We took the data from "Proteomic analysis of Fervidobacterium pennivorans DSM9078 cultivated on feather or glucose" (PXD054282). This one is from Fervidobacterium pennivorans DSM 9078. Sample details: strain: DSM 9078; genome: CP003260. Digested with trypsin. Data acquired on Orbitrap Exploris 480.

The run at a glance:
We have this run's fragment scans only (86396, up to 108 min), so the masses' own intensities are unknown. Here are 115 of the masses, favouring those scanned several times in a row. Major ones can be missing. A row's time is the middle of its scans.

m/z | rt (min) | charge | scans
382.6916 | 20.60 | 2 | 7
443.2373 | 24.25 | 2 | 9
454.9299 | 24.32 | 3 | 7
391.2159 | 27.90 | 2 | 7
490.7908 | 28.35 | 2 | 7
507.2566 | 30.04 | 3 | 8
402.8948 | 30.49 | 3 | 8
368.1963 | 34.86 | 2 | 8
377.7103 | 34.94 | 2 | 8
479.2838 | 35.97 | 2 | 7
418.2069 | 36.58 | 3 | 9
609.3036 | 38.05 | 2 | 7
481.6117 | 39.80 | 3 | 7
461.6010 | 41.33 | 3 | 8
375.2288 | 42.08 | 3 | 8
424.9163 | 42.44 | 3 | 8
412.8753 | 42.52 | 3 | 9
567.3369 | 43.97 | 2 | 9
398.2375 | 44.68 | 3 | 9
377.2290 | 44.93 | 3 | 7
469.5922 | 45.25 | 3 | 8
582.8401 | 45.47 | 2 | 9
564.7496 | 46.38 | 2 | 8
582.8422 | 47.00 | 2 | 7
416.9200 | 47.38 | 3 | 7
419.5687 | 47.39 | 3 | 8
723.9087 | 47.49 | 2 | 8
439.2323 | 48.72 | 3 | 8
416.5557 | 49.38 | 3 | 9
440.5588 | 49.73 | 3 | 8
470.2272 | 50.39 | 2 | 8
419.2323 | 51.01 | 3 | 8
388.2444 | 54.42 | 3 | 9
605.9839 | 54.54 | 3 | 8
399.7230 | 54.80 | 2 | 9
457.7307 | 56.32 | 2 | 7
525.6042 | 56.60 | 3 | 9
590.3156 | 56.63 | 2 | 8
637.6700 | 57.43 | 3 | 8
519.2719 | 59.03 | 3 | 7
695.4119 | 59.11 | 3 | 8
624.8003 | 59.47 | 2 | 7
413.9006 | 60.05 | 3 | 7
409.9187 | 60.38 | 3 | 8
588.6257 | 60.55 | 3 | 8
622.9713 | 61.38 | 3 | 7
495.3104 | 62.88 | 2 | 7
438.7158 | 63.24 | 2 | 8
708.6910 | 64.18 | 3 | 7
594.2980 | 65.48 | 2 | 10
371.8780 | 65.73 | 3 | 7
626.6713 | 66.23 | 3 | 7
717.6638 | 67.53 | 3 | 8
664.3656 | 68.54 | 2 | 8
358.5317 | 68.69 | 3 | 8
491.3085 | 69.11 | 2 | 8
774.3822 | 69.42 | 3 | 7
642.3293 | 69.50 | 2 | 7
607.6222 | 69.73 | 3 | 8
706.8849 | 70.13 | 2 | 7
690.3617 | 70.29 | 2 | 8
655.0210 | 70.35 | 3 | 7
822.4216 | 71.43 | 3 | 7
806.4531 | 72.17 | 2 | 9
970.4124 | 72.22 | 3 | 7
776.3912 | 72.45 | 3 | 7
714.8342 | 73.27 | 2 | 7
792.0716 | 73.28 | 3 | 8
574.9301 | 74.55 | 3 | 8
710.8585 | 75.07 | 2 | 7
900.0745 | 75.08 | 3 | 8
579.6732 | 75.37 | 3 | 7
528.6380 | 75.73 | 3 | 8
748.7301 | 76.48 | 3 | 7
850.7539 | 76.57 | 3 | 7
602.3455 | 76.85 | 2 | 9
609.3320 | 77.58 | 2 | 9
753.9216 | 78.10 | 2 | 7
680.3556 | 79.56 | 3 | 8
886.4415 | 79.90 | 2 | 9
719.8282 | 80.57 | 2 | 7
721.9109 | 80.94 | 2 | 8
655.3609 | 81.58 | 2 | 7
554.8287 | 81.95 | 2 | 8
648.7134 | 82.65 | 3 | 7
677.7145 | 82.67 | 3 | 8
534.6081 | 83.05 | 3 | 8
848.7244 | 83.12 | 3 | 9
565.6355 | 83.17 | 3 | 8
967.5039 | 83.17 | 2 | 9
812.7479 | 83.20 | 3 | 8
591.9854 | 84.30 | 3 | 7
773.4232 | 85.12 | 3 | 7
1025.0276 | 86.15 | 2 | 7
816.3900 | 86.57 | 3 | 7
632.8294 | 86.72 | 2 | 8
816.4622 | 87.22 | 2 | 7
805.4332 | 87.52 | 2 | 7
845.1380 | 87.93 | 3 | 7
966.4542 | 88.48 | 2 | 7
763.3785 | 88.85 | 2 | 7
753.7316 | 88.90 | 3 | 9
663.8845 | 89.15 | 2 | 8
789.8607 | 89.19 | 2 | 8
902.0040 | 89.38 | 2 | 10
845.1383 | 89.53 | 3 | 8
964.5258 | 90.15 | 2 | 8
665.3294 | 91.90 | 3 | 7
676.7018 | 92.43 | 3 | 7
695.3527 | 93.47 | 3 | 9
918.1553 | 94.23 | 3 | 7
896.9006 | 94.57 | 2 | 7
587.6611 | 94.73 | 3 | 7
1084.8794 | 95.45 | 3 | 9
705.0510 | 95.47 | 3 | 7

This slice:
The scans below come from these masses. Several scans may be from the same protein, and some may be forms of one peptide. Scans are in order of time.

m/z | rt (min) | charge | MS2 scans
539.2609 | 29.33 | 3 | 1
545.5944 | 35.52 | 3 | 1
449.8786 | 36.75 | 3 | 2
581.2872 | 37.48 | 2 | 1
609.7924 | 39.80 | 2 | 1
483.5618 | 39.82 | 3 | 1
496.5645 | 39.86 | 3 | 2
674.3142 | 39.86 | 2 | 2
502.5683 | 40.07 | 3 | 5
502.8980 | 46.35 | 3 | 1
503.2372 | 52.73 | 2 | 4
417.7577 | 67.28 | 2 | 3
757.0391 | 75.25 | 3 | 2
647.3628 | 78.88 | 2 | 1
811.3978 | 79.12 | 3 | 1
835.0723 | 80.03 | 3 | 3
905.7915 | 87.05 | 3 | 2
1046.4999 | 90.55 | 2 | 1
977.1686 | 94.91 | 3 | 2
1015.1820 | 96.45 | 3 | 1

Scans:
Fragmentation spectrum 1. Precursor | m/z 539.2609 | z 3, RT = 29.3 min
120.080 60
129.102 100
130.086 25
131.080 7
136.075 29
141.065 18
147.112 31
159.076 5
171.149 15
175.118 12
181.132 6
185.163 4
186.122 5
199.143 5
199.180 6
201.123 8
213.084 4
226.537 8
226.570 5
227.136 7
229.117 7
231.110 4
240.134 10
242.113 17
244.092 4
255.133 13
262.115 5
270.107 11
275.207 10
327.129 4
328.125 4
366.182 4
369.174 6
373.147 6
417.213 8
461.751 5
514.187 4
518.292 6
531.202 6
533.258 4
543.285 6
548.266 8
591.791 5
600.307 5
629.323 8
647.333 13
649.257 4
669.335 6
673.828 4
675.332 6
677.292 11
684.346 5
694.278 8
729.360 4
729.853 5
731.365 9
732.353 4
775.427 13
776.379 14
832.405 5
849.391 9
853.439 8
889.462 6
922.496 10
Fragment ions: 147.112 = y1; 275.207 = y2; 518.292 = y4; 647.333 = y5; 775.427 = y6; 922.496 = y7; 461.751 = y7²⁺; 543.285 = y8²⁺; 600.307 = y9²⁺; 673.828 = y10²⁺; 729.360 = y11²⁺; 159.076 = b2; 270.107 = b3; 694.278 = b6; 129.102 = y1-H2O; 130.086 = y1-NH3; 629.323 = y5-H2O; 591.791 = y9-NH3²⁺; 141.065 = b2-H2O; 514.187 = b5-NH3; 131.080 = a2; 242.113 = a3; 533.258 = precursor-H2O³⁺; 213.084 = TE(-h2o) internal; 244.092 = EN internal; 373.147 = E(-h2o)FN internal; 120.080 = imm F; 136.075 = imm Y
Peptide matches:
* GTE(-h2o)FNYFKENEKK (likely, 75%)
* GT(-h2o)EFNYFKENEKK (unlikely, 10%)
Same sequence; the site is what is uncertain.

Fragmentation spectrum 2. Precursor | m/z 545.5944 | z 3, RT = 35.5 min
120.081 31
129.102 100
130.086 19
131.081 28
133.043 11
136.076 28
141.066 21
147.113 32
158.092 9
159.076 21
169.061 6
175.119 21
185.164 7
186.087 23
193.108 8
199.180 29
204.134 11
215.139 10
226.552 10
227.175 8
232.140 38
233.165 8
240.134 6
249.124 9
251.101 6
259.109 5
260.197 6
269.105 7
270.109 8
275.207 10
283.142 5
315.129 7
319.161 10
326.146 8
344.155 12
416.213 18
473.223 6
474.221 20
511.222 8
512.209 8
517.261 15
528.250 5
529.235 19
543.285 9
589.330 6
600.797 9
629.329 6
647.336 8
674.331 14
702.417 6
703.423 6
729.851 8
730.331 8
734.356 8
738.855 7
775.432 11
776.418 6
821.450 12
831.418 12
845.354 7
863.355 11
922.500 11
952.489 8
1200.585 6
Fragment ions: 147.113 = y1; 275.207 = y2; 647.336 = y5; 775.432 = y6; 922.500 = y7; 543.285 = y8²⁺; 1200.585 = y9; 600.797 = y9²⁺; 674.331 = y10²⁺; 738.855 = y11²⁺; 159.076 = b2; 129.102 = y1-H2O; 130.086 = y1-NH3; 629.329 = y5-H2O; 729.851 = y11-H2O²⁺; 141.066 = b2-H2O; 270.109 = b3-H2O; 131.081 = a2; 120.081 = imm F; 136.076 = imm Y
Peptide matches:
* GTEFN(deam)YFKENEKK (confident, 99%)

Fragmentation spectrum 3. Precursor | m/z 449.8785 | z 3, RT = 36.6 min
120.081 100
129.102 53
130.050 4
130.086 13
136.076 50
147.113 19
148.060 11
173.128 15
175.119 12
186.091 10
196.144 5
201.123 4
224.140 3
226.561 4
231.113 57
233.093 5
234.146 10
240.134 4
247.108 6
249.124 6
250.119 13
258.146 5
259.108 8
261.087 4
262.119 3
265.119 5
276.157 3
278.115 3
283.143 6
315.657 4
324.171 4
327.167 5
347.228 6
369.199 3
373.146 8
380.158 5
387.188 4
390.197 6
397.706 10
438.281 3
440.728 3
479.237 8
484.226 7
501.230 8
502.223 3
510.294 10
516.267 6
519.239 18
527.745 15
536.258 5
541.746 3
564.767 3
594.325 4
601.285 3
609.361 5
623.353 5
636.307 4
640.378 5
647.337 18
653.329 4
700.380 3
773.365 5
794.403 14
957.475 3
Fragment ions: 147.113 = y1; 276.157 = y2; 390.197 = y3; 519.239 = y4; 647.337 = y5; 324.171 = y5²⁺; 794.403 = y6; 397.706 = y6²⁺; 957.475 = y7; 479.237 = y7²⁺; 536.258 = y8²⁺; 129.102 = y1-H2O; 130.086 = y1-NH3; 258.146 = y2-H2O; 501.230 = y4-H2O; 315.657 = y5-NH3²⁺; 601.285 = y9-NH3²⁺; 259.108 = b2-H2O; 373.146 = b3-H2O; 249.124 = a2; 250.119 = NY-CO internal; 262.119 = FN internal; 278.115 = NY internal; 120.081 = imm F; 136.076 = imm Y
Peptide matches:
* EFNYFKENEK (confident, 99%)

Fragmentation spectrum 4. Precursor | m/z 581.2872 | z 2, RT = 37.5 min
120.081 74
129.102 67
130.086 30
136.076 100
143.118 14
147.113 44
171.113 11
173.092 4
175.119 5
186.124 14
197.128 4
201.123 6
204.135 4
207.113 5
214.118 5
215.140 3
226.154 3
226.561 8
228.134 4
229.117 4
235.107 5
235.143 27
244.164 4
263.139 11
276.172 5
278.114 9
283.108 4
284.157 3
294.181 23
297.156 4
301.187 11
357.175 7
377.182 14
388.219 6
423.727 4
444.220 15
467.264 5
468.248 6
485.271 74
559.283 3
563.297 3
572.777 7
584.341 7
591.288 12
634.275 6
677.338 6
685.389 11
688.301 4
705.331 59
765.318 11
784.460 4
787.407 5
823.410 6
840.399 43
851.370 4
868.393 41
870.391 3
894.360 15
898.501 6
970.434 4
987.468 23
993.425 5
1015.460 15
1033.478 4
Fragment ions: 147.113 = y1; 294.181 = y2; 444.220 = b4; 591.288 = b5; 705.331 = b6; 868.393 = b7; 1015.460 = b8; 129.102 = y1-H2O; 130.086 = y1-NH3; 276.172 = y2-H2O; 688.301 = b6-NH3; 851.370 = b7-NH3; 563.297 = a5; 677.338 = a6; 840.399 = a7; 987.468 = a8; 572.777 = precursor-NH3²⁺; 278.114 = NY internal; 120.081 = imm F; 136.076 = imm Y
Peptide matches:
* RGTEFNYFK (confident, 99%)

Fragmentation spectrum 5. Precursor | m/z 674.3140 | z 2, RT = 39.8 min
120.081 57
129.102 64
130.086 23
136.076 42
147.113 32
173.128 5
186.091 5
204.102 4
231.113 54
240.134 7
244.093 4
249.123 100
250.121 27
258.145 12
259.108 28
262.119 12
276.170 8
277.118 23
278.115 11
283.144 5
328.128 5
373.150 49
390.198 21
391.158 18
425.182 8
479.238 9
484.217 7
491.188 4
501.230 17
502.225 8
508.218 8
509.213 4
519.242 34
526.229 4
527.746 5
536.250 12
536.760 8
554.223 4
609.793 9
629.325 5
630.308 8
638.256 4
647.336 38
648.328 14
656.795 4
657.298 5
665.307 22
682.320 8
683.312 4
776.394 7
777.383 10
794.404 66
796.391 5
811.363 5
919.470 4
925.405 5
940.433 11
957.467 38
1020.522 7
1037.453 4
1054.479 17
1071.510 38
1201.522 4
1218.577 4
The same neutral mass as scan 3, at another charge, but 3 min later. The peaks in common include scan 3's y1, y3, y4, y5, y6, y7 and y7²⁺.
Fragment ions: 147.113 = y1; 390.198 = y3; 519.242 = y4; 647.336 = y5; 794.404 = y6; 957.467 = y7; 479.238 = y7²⁺; 1071.510 = y8; 1218.577 = y9; 609.793 = y9²⁺; 277.118 = b2; 391.158 = b3; 554.223 = b4; 1201.522 = b9; 129.102 = y1-H2O; 130.086 = y1-NH3; 258.145 = y2-H2O; 501.230 = y4-H2O; 629.325 = y5-H2O; 630.308 = y5-NH3; 776.394 = y6-H2O; 777.383 = y6-NH3; 527.746 = y8-NH3²⁺; 259.108 = b2-H2O; 373.150 = b3-H2O; 249.123 = a2; 526.229 = a4; 665.307 = precursor-H2O²⁺; 244.093 = EN internal; 250.121 = NY-CO internal; 262.119 = FN internal; 276.170 = FK internal; 278.115 = NY internal; 425.182 = FNY internal; 120.081 = imm F; 136.076 = imm Y
Peptide matches:
* EFNYFKENEK (confident, 99%)

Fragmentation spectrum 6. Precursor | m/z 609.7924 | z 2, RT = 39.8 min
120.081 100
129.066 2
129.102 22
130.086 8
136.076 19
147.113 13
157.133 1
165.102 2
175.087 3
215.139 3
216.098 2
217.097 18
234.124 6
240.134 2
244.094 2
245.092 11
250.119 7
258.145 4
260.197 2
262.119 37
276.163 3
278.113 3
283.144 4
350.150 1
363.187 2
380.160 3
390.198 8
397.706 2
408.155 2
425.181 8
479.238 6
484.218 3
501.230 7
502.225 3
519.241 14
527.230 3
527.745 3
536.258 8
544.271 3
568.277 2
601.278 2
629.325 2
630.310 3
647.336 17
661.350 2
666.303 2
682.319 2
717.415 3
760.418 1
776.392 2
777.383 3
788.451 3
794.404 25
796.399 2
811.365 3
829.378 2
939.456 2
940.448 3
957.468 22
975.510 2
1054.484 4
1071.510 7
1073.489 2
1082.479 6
Compared with scan 5, this peptide measures about 129.04 Da lighter. Recurring here: scan 5's y1, y3, y4, y5, y6, y7, y7²⁺ and y8. Moved by the same mass: scan 5's b3 to 262.119 (b2 here), b4 to 425.181 (b3 here).
Fragment ions: 147.113 = y1; 390.198 = y3; 519.241 = y4; 647.336 = y5; 794.404 = y6; 397.706 = y6²⁺; 957.468 = y7; 479.238 = y7²⁺; 1071.510 = y8; 536.258 = y8²⁺; 262.119 = b2; 425.181 = b3; 129.102 = y1-H2O; 130.086 = y1-NH3; 258.145 = y2-H2O; 501.230 = y4-H2O; 629.325 = y5-H2O; 630.310 = y5-NH3; 776.392 = y6-H2O; 777.383 = y6-NH3; 939.456 = y7-H2O; 940.448 = y7-NH3; 1054.484 = y8-NH3; 245.092 = b2-NH3; 408.155 = b3-NH3; 234.124 = a2; 601.278 = precursor-NH3²⁺; 216.098 = EN-CO internal; 244.094 = EN internal; 250.119 = NY-CO internal; 278.113 = NY internal; 568.277 = YFKE internal; 120.081 = imm F; 136.076 = imm Y
Peptide matches:
* FNYFKENEK (confident, 99%)

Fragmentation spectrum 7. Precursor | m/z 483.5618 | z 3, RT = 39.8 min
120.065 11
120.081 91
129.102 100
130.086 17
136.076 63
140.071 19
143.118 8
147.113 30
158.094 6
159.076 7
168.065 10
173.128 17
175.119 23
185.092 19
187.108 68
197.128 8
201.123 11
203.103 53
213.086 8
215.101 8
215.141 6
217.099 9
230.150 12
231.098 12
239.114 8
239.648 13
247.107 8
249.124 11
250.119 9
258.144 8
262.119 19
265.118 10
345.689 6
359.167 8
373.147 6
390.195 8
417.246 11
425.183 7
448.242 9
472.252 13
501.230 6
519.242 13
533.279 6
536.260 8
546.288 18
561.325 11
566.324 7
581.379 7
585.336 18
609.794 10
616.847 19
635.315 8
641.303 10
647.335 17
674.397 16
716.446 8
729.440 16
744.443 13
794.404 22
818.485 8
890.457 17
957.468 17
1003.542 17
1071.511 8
Compared with scan 3, this peptide measures about 101.05 Da heavier. Recurring here: that scan's y1, y3, y4, y5, y6, y7 and y8²⁺.
Fragment ions: 147.113 = y1; 390.195 = y3; 519.242 = y4; 647.335 = y5; 794.404 = y6; 957.468 = y7; 1071.511 = y8; 536.260 = y8²⁺; 609.794 = y9²⁺; 231.098 = b2; 129.102 = y1-H2O; 130.086 = y1-NH3; 258.144 = y2-H2O; 501.230 = y4-H2O; 213.086 = b2-H2O; 203.103 = a2; 425.183 = FNY internal; 120.081 = imm F; 136.076 = imm Y
Peptide matches:
* TEFNYFKENEK (confident, 99%)

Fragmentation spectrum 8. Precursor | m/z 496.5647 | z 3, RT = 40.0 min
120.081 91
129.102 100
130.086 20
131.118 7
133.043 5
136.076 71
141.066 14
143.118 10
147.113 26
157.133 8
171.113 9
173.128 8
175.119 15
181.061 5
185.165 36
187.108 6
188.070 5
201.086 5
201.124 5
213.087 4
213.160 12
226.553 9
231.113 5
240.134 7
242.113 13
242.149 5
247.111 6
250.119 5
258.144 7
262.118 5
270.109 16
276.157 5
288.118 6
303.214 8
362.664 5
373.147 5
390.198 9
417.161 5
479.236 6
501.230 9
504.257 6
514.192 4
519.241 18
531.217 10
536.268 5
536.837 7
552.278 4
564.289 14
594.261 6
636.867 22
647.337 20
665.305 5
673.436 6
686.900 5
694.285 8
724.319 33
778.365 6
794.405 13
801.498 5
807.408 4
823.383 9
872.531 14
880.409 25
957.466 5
Fragment ions: 147.113 = y1; 276.157 = y2; 390.198 = y3; 519.241 = y4; 647.337 = y5; 794.405 = y6; 957.466 = y7; 479.236 = y7²⁺; 141.066 = b2; 270.109 = b3; 531.217 = b5; 694.285 = b6; 129.102 = y1-H2O; 130.086 = y1-NH3; 258.144 = y2-H2O; 501.230 = y4-H2O; 665.305 = y10-H2O²⁺; 514.192 = b5-NH3; 242.113 = a3; 213.087 = T(-h2o)E internal; 262.118 = FN internal; 120.081 = imm F; 136.076 = imm Y
Peptide matches:
* GT(-h2o)EFNYFKENEK (possible, 45%)
* GTE(-h2o)FNYFKENEK (unlikely, 35%)
* none of these (unlikely, 20%)
Same sequence; the site is what is uncertain.

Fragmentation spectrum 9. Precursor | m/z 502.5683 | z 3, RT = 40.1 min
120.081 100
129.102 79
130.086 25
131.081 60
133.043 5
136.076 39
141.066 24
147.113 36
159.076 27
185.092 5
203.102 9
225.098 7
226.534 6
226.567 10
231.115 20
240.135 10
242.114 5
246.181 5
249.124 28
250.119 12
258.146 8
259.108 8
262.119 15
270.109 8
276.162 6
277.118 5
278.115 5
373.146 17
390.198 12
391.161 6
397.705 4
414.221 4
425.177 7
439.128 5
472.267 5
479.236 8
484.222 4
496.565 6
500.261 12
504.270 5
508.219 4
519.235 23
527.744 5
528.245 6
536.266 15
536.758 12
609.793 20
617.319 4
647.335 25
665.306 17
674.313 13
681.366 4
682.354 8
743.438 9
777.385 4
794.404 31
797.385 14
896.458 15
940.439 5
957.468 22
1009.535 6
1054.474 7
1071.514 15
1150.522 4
Against scan 7, the neutral mass is about 57.02 Da heavier. The peaks in common include that scan's y1, y3, y4, y5, y6, y7, y8 and y9²⁺.
Fragment ions: 147.113 = y1; 390.198 = y3; 519.235 = y4; 647.335 = y5; 794.404 = y6; 397.705 = y6²⁺; 957.468 = y7; 479.236 = y7²⁺; 1071.514 = y8; 609.793 = y9²⁺; 674.313 = y10²⁺; 159.076 = b2; 129.102 = y1-H2O; 130.086 = y1-NH3; 258.146 = y2-H2O; 940.439 = y7-NH3; 1054.474 = y8-NH3; 527.744 = y8-NH3²⁺; 665.306 = y10-H2O²⁺; 141.066 = b2-H2O; 270.109 = b3-H2O; 131.081 = a2; 496.565 = precursor-H2O³⁺; 249.124 = EF-CO internal; 250.119 = NY-CO internal; 259.108 = EF-H2O internal; 262.119 = FN internal; 277.118 = EF internal; 278.115 = NY internal; 391.161 = EFN internal; 120.081 = imm F; 136.076 = imm Y; 528.245 = y8-NH3²⁺ 13C
Peptide matches:
* GTEFNYFKENEK (confident, 99%)

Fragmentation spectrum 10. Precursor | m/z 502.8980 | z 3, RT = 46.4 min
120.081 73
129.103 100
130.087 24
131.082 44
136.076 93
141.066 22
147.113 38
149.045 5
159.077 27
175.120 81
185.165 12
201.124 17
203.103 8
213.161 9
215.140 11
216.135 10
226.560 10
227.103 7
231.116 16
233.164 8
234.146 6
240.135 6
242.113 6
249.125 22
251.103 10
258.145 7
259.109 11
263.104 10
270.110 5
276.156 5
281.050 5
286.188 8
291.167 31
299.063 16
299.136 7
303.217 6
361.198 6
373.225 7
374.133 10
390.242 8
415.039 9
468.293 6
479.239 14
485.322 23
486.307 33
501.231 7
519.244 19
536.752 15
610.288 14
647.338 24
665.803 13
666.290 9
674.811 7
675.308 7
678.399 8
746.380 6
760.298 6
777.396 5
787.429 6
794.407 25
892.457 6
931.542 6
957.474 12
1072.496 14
Relative to scan 9, this peptide measures about 0.99 Da heavier. Recurring here: scan 9's b2, y1, y4, y5, y6, y7 and y7²⁺. Shifted by that mass, divided by the ion's charge: scan 9's y8 to 1072.496, y9²⁺ to 610.288, y10²⁺ to 674.811.
Fragment ions: 147.113 = y1; 276.156 = y2; 519.244 = y4; 647.338 = y5; 794.407 = y6; 957.474 = y7; 479.239 = y7²⁺; 1072.496 = y8; 536.752 = y8²⁺; 610.288 = y9²⁺; 674.811 = y10²⁺; 159.077 = b2; 129.103 = y1-H2O; 130.087 = y1-NH3; 258.145 = y2-H2O; 501.231 = y4-H2O; 665.803 = y10-H2O²⁺; 666.290 = y10-NH3²⁺; 141.066 = b2-H2O; 270.110 = b3-H2O; 131.082 = a2; 263.104 = FN(deam) internal; 120.081 = imm F; 136.076 = imm Y; 675.308 = y10²⁺ 13C
Peptide matches:
* GTEFN(deam)YFKENEK (confident, 99%)

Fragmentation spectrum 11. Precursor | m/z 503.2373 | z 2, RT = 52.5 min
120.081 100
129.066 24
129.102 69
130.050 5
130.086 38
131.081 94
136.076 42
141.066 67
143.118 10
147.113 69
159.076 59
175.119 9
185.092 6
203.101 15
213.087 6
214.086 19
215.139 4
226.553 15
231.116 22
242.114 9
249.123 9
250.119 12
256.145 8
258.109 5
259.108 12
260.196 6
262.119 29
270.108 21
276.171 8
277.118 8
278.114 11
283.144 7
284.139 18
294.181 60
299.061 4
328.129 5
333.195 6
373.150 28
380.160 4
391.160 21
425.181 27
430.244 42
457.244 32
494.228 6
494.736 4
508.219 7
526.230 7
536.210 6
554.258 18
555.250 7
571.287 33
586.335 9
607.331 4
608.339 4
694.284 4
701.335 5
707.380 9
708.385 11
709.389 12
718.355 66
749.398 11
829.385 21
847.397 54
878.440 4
Against scan 9, this peptide measures about 500.22 Da lighter. The peaks in common include that scan's b2 and y1. Moved by the same mass: that scan's y6 to 294.181 (y2 here), y7 to 457.244 (y3 here), y8 to 571.287 (y4 here).
Fragment ions: 147.113 = y1; 294.181 = y2; 457.244 = y3; 571.287 = y4; 718.355 = y5; 847.397 = y6; 159.076 = b2; 129.102 = y1-H2O; 130.086 = y1-NH3; 276.171 = y2-H2O; 554.258 = y4-NH3; 701.335 = y5-NH3; 829.385 = y6-H2O; 141.066 = b2-H2O; 270.108 = b3-H2O; 694.284 = b6-H2O; 131.081 = a2; 494.228 = precursor-H2O²⁺; 249.123 = EF-CO internal; 250.119 = NY-CO internal; 259.108 = EF-H2O internal; 262.119 = FN internal; 277.118 = EF internal; 278.114 = NY internal; 373.150 = EFN-H2O internal; 391.160 = EFN internal; 425.181 = FNY internal; 120.081 = imm F; 136.076 = imm Y
Peptide matches:
* GTEFNYFK (confident, 99%)
Looks chimeric with: GAEYGVPWK [z=2] - 129.066 = b2; 258.109 = b3; 430.244 = y3; 586.335 = y5; 749.398 = y6; 878.440 = y7

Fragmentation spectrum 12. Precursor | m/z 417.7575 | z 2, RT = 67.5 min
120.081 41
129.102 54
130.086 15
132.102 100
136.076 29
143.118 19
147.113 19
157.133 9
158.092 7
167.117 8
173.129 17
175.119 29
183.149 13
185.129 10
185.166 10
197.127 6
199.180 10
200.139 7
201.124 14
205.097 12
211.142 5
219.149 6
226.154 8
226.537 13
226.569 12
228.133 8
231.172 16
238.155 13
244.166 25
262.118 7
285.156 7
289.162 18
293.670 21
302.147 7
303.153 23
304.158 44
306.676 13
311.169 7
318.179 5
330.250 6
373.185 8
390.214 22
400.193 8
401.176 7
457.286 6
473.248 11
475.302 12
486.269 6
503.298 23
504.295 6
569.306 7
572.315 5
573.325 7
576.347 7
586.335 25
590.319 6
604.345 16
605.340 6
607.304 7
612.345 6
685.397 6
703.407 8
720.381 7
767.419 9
Fragment ions: 132.102 = y1; 231.172 = y2; 390.214 = b3; 503.298 = b4; 604.345 = b5; 703.407 = b6; 373.185 = b3-NH3; 486.269 = b4-NH3; 586.335 = b5-H2O; 293.670 = b5-H2O²⁺; 685.397 = b6-H2O; 475.302 = a4; 576.347 = a5; 120.081 = imm F
Peptide matches:
* KFNITVL (probable, 90%)

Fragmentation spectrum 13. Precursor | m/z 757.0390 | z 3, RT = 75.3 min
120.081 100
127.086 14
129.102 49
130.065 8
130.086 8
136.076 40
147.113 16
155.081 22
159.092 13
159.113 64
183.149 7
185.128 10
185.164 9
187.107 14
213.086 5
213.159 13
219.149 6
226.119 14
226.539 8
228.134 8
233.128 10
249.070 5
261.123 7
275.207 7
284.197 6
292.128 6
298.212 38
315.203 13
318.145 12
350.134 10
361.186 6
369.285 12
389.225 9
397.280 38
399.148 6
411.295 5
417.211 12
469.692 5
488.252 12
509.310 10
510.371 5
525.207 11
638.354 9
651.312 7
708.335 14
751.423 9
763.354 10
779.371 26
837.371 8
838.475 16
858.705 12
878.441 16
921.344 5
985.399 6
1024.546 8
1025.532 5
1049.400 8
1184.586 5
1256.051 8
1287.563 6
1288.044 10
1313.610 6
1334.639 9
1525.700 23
Fragment ions: 147.113 = y1; 315.203 = y3; 1334.639 = y11; 155.081 = b2; 226.119 = b3; 129.102 = y1-H2O; 130.086 = y1-NH3; 127.086 = a2; 292.128 = AYG internal; 120.081 = imm F; 136.076 = imm Y; 159.092 = imm W
Peptide matches:
* GPAYGTQFITFNWNNKDPAK (likely, 65%)
* none of these (unlikely, 35%)

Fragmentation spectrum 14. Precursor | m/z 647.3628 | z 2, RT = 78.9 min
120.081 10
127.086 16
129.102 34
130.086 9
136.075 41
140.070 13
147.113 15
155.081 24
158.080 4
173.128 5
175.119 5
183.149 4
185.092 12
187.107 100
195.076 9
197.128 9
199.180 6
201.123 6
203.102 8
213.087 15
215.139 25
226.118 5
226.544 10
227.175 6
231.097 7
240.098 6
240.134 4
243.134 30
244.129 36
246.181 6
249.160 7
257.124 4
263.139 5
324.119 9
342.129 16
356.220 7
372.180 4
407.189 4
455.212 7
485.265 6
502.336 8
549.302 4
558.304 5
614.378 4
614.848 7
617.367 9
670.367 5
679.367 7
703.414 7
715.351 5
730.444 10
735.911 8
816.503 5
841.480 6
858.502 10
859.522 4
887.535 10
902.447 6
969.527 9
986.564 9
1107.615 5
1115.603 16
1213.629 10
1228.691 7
Fragment ions: 187.107 = y2; 244.129 = y3; 407.189 = y4; 703.414 = b6; 816.503 = b7; 887.535 = b8; 1107.615 = b10; 226.118 = y3-H2O; 120.081 = imm F; 136.075 = imm Y
Peptide matches:
* KFNITVLAYGPA (likely, 70%)
* none of these (unlikely, 30%)

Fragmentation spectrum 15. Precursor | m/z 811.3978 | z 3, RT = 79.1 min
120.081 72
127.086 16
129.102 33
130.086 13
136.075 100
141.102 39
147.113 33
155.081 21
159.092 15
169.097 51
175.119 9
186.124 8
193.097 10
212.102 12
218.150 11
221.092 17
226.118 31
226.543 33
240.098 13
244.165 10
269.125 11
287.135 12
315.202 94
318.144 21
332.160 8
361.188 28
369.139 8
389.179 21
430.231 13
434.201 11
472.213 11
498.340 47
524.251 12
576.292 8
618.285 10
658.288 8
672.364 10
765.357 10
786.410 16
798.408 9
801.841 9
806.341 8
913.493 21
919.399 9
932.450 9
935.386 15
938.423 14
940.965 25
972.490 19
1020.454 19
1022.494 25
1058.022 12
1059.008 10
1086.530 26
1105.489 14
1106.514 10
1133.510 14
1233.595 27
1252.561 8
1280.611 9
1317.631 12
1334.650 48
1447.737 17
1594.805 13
Fragment ions: 147.113 = y1; 218.150 = y2; 315.202 = y3; 430.231 = y4; 672.364 = y6; 786.410 = y7; 972.490 = y8; 1086.530 = y9; 1233.595 = y10; 1334.650 = y11; 1447.737 = y12; 1594.805 = y13; 940.965 = y16²⁺; 1022.494 = y17²⁺; 1058.022 = y18²⁺; 221.092 = b2; 318.144 = b3; 389.179 = b4; 129.102 = y1-H2O; 130.086 = y1-NH3; 1317.631 = y11-NH3; 932.450 = y16-NH3²⁺; 193.097 = a2; 361.188 = a4; 127.086 = GP-CO internal; 141.102 = PA-CO internal; 155.081 = GP internal; 169.097 = PA internal; 226.118 = GPA internal; 269.125 = GTQ-H2O internal; 287.135 = GTQ internal; 332.160 = PAY internal; 434.201 = GTQF internal; 472.213 = NNKD internal; 618.285 = PAYGTQ internal; 120.081 = imm F; 136.075 = imm Y; 159.092 = imm W
Peptide matches:
* YGPAYGTQFITFNWNNKDPAK (probable, 90%)

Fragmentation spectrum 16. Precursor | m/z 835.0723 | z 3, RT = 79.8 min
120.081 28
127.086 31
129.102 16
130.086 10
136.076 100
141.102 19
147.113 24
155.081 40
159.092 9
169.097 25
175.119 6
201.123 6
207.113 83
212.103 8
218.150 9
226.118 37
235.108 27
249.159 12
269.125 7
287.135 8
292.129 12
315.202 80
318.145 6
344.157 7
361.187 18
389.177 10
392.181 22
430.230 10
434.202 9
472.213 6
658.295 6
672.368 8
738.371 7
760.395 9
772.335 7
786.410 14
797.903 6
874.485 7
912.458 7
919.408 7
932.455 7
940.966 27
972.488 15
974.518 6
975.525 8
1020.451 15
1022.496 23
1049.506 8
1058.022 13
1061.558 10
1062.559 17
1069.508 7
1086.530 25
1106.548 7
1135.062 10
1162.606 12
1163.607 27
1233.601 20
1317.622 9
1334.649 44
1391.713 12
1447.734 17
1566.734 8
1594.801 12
Compared with scan 15, the neutral mass is about 71.02 Da heavier. Shared peaks include that scan's y9, y10, y11, y12, y13, y16²⁺, y17²⁺ and y18²⁺. Shifted by that mass: scan 15's b3 to 389.177 (b4 here).
Fragment ions: 147.113 = y1; 218.150 = y2; 315.202 = y3; 430.230 = y4; 672.368 = y6; 786.410 = y7; 972.488 = y8; 1086.530 = y9; 1233.601 = y10; 1334.649 = y11; 1447.734 = y12; 1594.801 = y13; 797.903 = y13²⁺; 912.458 = y15²⁺; 940.966 = y16²⁺; 1022.496 = y17²⁺; 1058.022 = y18²⁺; 1106.548 = y19²⁺; 1135.062 = y20²⁺; 235.108 = b2; 292.129 = b3; 389.177 = b4; 129.102 = y1-H2O; 130.086 = y1-NH3; 201.123 = y2-NH3; 1069.508 = y9-NH3; 1317.622 = y11-NH3; 932.455 = y16-NH3²⁺; 1049.506 = y18-NH3²⁺; 207.113 = a2; 361.187 = a4; 127.086 = GP-CO internal; 141.102 = PA-CO internal; 155.081 = GP internal; 169.097 = PA internal; 226.118 = GPA internal; 269.125 = GTQ-H2O internal; 287.135 = GTQ internal; 318.145 = YGP internal; 434.202 = GTQF internal; 472.213 = NNKD internal; 120.081 = imm F; 136.076 = imm Y; 159.092 = imm W
Peptide matches:
* AYGPAYGTQFITFNWNNKDPAK (confident, 99%)

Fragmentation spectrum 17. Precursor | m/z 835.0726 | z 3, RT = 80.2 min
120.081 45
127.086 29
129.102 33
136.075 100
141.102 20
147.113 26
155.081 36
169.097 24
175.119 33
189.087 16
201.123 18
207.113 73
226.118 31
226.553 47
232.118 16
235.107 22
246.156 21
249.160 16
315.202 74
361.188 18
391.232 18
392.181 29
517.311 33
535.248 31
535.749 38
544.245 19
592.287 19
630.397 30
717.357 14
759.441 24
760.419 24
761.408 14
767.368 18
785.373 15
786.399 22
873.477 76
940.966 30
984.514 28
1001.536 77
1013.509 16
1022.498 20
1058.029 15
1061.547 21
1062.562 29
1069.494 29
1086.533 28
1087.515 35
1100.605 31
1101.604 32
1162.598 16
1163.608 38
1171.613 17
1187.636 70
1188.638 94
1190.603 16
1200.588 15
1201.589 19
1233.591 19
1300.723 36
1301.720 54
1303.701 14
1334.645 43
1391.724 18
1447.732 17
Same precursor as scan 16 and at about the same time. Recurring here: that scan's y1, y3, y9, y10, y11, y12, y16²⁺ and y17²⁺.
Fragment ions: 147.113 = y1; 315.202 = y3; 1086.533 = y9; 1233.591 = y10; 1334.645 = y11; 1447.732 = y12; 940.966 = y16²⁺; 1022.498 = y17²⁺; 235.107 = b2; 129.102 = y1-H2O; 201.123 = y2-NH3; 207.113 = a2; 226.118 = GPA internal; 120.081 = imm F; 136.075 = imm Y
Peptide matches:
* AYGPAYGTQFITFNWNNKDPAK (confident, 99%)

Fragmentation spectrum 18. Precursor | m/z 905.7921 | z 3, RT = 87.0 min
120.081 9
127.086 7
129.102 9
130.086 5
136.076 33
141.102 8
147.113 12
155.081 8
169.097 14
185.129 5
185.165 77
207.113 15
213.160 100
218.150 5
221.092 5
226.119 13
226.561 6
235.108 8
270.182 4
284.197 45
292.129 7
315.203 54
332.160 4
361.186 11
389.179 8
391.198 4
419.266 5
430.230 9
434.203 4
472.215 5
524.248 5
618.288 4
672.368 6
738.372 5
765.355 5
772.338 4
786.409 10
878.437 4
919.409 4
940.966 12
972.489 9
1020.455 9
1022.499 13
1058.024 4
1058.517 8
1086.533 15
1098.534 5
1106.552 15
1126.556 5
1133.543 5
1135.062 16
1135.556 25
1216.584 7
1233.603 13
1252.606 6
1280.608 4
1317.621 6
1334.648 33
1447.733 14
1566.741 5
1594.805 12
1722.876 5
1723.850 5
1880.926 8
Relative to scan 17, the neutral mass is about 212.16 Da heavier. The peaks in common include scan 17's y1, y3, y9, y10, y11, y12, y16²⁺ and y17²⁺.
Fragment ions: 147.113 = y1; 218.150 = y2; 315.203 = y3; 430.230 = y4; 786.409 = y7; 972.489 = y8; 1086.533 = y9; 1233.603 = y10; 1334.648 = y11; 1447.733 = y12; 1594.805 = y13; 1880.926 = y16; 940.966 = y16²⁺; 1022.499 = y17²⁺; 1058.024 = y18²⁺; 1106.552 = y19²⁺; 1135.062 = y20²⁺; 1216.584 = y21²⁺; 213.160 = b2; 284.197 = b3; 672.368 = b7; 129.102 = y1-H2O; 130.086 = y1-NH3; 1317.621 = y11-NH3; 185.165 = a2; 127.086 = GP-CO internal; 141.102 = PA-CO internal; 155.081 = GP internal; 169.097 = PA internal; 185.129 = LA internal; 207.113 = AY-CO internal; 221.092 = YG internal; 226.119 = GPA internal; 235.108 = AY internal; 292.129 = AYG internal; 332.160 = PAY internal; 389.179 = AYGP internal; 434.203 = GTQF internal; 472.215 = NNKD internal; 618.288 = PAYGTQ internal; 120.081 = imm F; 136.076 = imm Y; 1058.517 = y18²⁺ 13C; 1135.556 = y20²⁺ 13C
Peptide matches:
* VLAYGPAYGTQFITFNWNNKDPAK (confident, 99%)

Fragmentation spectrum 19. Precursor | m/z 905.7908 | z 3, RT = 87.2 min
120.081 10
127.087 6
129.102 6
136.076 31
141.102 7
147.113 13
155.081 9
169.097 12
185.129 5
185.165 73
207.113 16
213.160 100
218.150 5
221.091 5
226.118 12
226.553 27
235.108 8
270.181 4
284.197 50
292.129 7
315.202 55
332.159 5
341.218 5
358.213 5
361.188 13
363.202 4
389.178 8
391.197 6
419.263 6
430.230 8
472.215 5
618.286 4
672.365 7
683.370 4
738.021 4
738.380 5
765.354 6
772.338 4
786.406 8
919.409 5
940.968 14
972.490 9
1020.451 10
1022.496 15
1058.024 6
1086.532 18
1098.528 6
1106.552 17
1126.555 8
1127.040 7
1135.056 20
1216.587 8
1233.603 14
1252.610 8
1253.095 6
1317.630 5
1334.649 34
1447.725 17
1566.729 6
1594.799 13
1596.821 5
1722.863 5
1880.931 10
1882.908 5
The same precursor as scan 18 and at about the same time. Recurring here: scan 18's y13, y16, y16²⁺, y17²⁺, y18²⁺, y19²⁺, y20²⁺ and y21²⁺.
Fragment ions: 147.113 = y1; 218.150 = y2; 315.202 = y3; 430.230 = y4; 786.406 = y7; 972.490 = y8; 1086.532 = y9; 1233.603 = y10; 1334.649 = y11; 1447.725 = y12; 1594.799 = y13; 1722.863 = y14; 1880.931 = y16; 940.968 = y16²⁺; 1022.496 = y17²⁺; 1058.024 = y18²⁺; 1106.552 = y19²⁺; 1135.056 = y20²⁺; 1216.587 = y21²⁺; 213.160 = b2; 284.197 = b3; 672.365 = b7; 129.102 = y1-H2O; 1317.630 = y11-NH3; 185.165 = a2; 127.087 = GP-CO internal; 141.102 = PA-CO internal; 155.081 = GP internal; 169.097 = PA internal; 185.129 = LA internal; 207.113 = AY-CO internal; 221.091 = YG internal; 226.118 = GPA internal; 235.108 = AY internal; 292.129 = AYG internal; 332.159 = PAY internal; 472.215 = NNKD internal; 618.286 = PAYGTQ internal; 120.081 = imm F; 136.076 = imm Y
Peptide matches:
* VLAYGPAYGTQFITFNWNNKDPAK (confident, 99%)

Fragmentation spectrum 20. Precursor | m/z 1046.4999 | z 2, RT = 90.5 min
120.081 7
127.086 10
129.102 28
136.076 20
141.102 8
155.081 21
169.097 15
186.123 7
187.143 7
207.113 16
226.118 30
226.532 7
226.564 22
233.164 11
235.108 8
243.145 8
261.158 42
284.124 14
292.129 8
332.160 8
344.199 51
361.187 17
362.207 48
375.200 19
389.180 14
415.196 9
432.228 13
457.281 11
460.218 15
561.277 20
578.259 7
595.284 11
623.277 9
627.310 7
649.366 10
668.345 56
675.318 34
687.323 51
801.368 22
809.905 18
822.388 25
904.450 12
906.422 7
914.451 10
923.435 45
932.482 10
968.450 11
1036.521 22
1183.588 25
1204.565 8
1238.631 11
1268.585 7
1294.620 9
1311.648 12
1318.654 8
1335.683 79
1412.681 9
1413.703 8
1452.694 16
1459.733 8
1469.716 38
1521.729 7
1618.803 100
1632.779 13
Against scan 16, this peptide measures about 411.21 Da lighter. The peaks in common include that scan's b2, b3 and b4. Shifted by that mass: scan 16's y6 to 261.158 (y2 here), y7 to 375.200 (y3 here), y8 to 561.277 (y4 here), y9 to 675.318 (y5 here), y10 to 822.388 (y6 here).
Fragment ions: 261.158 = y2; 375.200 = y3; 561.277 = y4; 675.318 = y5; 822.388 = y6; 923.435 = y7; 1036.521 = y8; 1183.588 = y9; 1311.648 = y10; 1412.681 = y11; 1469.716 = y12; 1632.779 = y13; 235.108 = b2; 292.129 = b3; 389.180 = b4; 460.218 = b5; 623.277 = b6; 129.102 = y1-H2O; 243.145 = y2-H2O; 1294.620 = y10-NH3; 1452.694 = y12-NH3; 207.113 = a2; 361.187 = a4; 595.284 = a6; 226.118 = GPA internal; 332.160 = PAY internal; 344.199 = FIT-H2O internal; 362.207 = FIT internal; 120.081 = imm F; 136.076 = imm Y
Peptide matches:
* AYGPAYGTQFITFNWNNK (confident, 99%)

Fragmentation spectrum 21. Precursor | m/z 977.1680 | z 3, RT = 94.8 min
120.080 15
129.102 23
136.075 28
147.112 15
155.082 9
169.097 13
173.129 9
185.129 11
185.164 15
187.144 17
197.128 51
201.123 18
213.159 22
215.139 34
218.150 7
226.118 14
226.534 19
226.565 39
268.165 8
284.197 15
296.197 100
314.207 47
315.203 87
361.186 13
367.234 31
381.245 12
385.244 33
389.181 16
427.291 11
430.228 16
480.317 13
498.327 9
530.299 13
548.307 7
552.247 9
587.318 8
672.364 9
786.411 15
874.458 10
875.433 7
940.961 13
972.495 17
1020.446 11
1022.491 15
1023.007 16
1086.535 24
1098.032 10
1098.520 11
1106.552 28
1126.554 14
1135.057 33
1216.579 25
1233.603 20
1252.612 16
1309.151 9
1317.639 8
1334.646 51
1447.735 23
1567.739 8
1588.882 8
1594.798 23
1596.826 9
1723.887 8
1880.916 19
Relative to scan 18, this peptide measures about 214.13 Da heavier. Recurring here: that scan's y12, y13, y16, y16²⁺, y17²⁺, y19²⁺, y20²⁺ and y21²⁺. Shifted by that mass: scan 18's b2 to 427.291 (b4 here), b3 to 498.327 (b5 here).
Fragment ions: 147.112 = y1; 218.150 = y2; 315.203 = y3; 430.228 = y4; 672.364 = y6; 786.411 = y7; 972.495 = y8; 1086.535 = y9; 1233.603 = y10; 1334.646 = y11; 1447.735 = y12; 1594.798 = y13; 1880.916 = y16; 940.961 = y16²⁺; 1022.491 = y17²⁺; 1106.552 = y19²⁺; 1135.057 = y20²⁺; 1216.579 = y21²⁺; 215.139 = b2; 314.207 = b3; 427.291 = b4; 498.327 = b5; 129.102 = y1-H2O; 201.123 = y2-NH3; 1317.639 = y11-NH3; 1098.032 = y19-NH3²⁺; 1126.554 = y20-NH3²⁺; 197.128 = b2-H2O; 296.197 = b3-H2O; 480.317 = b5-H2O; 187.144 = a2; 155.082 = GP internal; 169.097 = PA internal; 185.129 = LA internal; 185.164 = VL-CO internal; 213.159 = VL internal; 226.118 = GPA internal; 284.197 = VLA internal; 385.244 = TVLA internal; 389.181 = AYGP internal; 120.080 = imm F; 136.075 = imm Y
Peptide matches:
* ITVLAYGPAYGTQFITFNWNNKDPAK (confident, 99%)

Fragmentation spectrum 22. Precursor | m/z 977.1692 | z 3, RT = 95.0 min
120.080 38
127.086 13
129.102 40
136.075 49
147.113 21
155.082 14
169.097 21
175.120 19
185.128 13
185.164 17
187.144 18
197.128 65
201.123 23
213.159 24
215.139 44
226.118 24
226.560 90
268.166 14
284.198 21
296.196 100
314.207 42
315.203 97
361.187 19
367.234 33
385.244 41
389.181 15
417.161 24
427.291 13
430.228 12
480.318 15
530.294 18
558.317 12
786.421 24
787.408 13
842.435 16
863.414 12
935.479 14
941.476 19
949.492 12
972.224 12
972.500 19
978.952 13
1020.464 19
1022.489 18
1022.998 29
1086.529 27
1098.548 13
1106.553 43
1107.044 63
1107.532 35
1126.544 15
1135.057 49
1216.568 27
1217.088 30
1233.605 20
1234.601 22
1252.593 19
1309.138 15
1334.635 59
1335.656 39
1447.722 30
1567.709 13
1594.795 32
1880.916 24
Same precursor as scan 21 and at about the same time. Recurring here: that scan's y11, y12, y13, y16, y17²⁺, y19²⁺, y20²⁺ and y21²⁺.
Fragment ions: 147.113 = y1; 315.203 = y3; 430.228 = y4; 558.317 = y5; 786.421 = y7; 972.500 = y8; 1086.529 = y9; 1233.605 = y10; 1334.635 = y11; 1447.722 = y12; 1594.795 = y13; 1880.916 = y16; 1022.489 = y17²⁺; 1106.553 = y19²⁺; 1135.057 = y20²⁺; 1216.568 = y21²⁺; 215.139 = b2; 314.207 = b3; 427.291 = b4; 129.102 = y1-H2O; 201.123 = y2-NH3; 1126.544 = y20-NH3²⁺; 197.128 = b2-H2O; 296.196 = b3-H2O; 480.318 = b5-H2O; 187.144 = a2; 127.086 = GP-CO internal; 155.082 = GP internal; 169.097 = PA internal; 185.128 = LA internal; 185.164 = VL-CO internal; 213.159 = VL internal; 226.118 = GPA internal; 284.198 = VLA internal; 385.244 = TVLA internal; 389.181 = AYGP internal; 120.080 = imm F; 136.075 = imm Y; 1022.998 = y17²⁺ 13C; 1107.044 = y19²⁺ 13C; 1234.601 = y10 13C
Peptide matches:
* ITVLAYGPAYGTQFITFNWNNKDPAK (confident, 99%)

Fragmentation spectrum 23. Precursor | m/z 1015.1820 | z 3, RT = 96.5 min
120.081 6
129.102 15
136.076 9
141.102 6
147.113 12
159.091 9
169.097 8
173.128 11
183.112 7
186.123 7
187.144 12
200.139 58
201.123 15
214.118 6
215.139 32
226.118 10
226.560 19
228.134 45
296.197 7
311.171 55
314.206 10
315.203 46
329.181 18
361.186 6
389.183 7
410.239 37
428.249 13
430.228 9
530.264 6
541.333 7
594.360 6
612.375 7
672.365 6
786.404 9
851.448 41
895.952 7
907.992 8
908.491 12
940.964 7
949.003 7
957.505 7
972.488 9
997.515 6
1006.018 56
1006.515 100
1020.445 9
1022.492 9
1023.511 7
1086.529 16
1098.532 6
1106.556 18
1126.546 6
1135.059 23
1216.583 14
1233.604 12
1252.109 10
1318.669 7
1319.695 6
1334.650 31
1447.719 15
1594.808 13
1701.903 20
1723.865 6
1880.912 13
Compared with scan 22, the neutral mass is about 114.04 Da heavier. Shared peaks include that scan's y11, y12, y13, y16, y17²⁺, y19²⁺, y20²⁺ and y21²⁺. Shifted by that mass: scan 22's b2 to 329.181 (b3 here), b3 to 428.249 (b4 here), b4 to 541.333 (b5 here), y5 to 672.365 (y6 here).
Fragment ions: 147.113 = y1; 315.203 = y3; 430.228 = y4; 672.365 = y6; 786.404 = y7; 972.488 = y8; 1086.529 = y9; 1233.604 = y10; 1334.650 = y11; 1447.719 = y12; 1594.808 = y13; 1880.912 = y16; 940.964 = y16²⁺; 1022.492 = y17²⁺; 1106.556 = y19²⁺; 1135.059 = y20²⁺; 1216.583 = y21²⁺; 1252.109 = y22²⁺; 228.134 = b2; 329.181 = b3; 428.249 = b4; 541.333 = b5; 612.375 = b6; 129.102 = y1-H2O; 201.123 = y2-NH3; 1126.546 = y20-NH3²⁺; 311.171 = b3-H2O; 410.239 = b4-H2O; 594.360 = b6-H2O; 200.139 = a2; 141.102 = PA-CO internal; 169.097 = PA internal; 187.144 = IT-CO internal; 215.139 = IT internal; 226.118 = GPA internal; 296.197 = ITV-H2O internal; 314.206 = ITV internal; 389.183 = AYGP internal; 120.081 = imm F; 136.076 = imm Y; 159.091 = imm W
Peptide matches:
* NITVLAYGPAYGTQFITFNWNNKDPAK (confident, 99%)

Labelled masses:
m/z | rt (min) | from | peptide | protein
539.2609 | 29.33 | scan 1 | GTE(-h2o)FNYFKENEKK (site uncertain) | ABC-type dipeptide transport system, periplasmic component (H9UEE5)
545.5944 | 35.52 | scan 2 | GTEFN(deam)YFKENEKK | ABC-type dipeptide transport system, periplasmic component (H9UEE5)
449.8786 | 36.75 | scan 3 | EFNYFKENEK | ABC-type dipeptide transport system, periplasmic component (H9UEE5)
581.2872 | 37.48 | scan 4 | RGTEFNYFK | ABC-type dipeptide transport system, periplasmic component (H9UEE5)
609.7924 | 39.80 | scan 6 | FNYFKENEK | ABC-type dipeptide transport system, periplasmic component (H9UEE5)
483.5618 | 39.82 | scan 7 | TEFNYFKENEK | ABC-type dipeptide transport system, periplasmic component (H9UEE5)
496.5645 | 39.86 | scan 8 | GT(-h2o)EFNYFKENEK (only a guess) | ABC-type dipeptide transport system, periplasmic component (H9UEE5), if the peptide is right
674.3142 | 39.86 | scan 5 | EFNYFKENEK | ABC-type dipeptide transport system, periplasmic component (H9UEE5)
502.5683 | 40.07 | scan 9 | GTEFNYFKENEK | ABC-type dipeptide transport system, periplasmic component (H9UEE5)
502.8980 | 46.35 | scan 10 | GTEFN(deam)YFKENEK | ABC-type dipeptide transport system, periplasmic component (H9UEE5)
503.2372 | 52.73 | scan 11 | GTEFNYFK | ABC-type dipeptide transport system, periplasmic component (H9UEE5)
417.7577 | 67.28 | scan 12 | KFNITVL | ABC-type dipeptide transport system, periplasmic component (H9UEE5)
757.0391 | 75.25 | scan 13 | GPAYGTQFITFNWNNKDPAK (uncertain) | ABC-type dipeptide transport system, periplasmic component (H9UEE5), if the peptide is right
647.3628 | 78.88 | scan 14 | KFNITVLAYGPA (uncertain) | ABC-type dipeptide transport system, periplasmic component (H9UEE5), if the peptide is right
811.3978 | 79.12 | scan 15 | YGPAYGTQFITFNWNNKDPAK | ABC-type dipeptide transport system, periplasmic component (H9UEE5)
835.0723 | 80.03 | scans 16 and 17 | AYGPAYGTQFITFNWNNKDPAK | ABC-type dipeptide transport system, periplasmic component (H9UEE5)
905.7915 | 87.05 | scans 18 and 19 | VLAYGPAYGTQFITFNWNNKDPAK | ABC-type dipeptide transport system, periplasmic component (H9UEE5)
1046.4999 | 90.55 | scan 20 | AYGPAYGTQFITFNWNNK | ABC-type dipeptide transport system, periplasmic component (H9UEE5)
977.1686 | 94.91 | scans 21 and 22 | ITVLAYGPAYGTQFITFNWNNKDPAK | ABC-type dipeptide transport system, periplasmic component (H9UEE5)
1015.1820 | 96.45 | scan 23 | NITVLAYGPAYGTQFITFNWNNKDPAK | ABC-type dipeptide transport system, periplasmic component (H9UEE5)

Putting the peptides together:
- Scans 1, 2, 3, 4, 5, 6, 7, 9, 10, 11, 12, 15, 16, 17, 18, 19, 20, 21, 22 and 23: 14 peptides of ABC-type dipeptide transport system, periplasmic component (Ferpe_1837, H9UEE5). These scans cover residues 276-317 of its 577 residues. Scans 8, 13 and 14 may belong here too.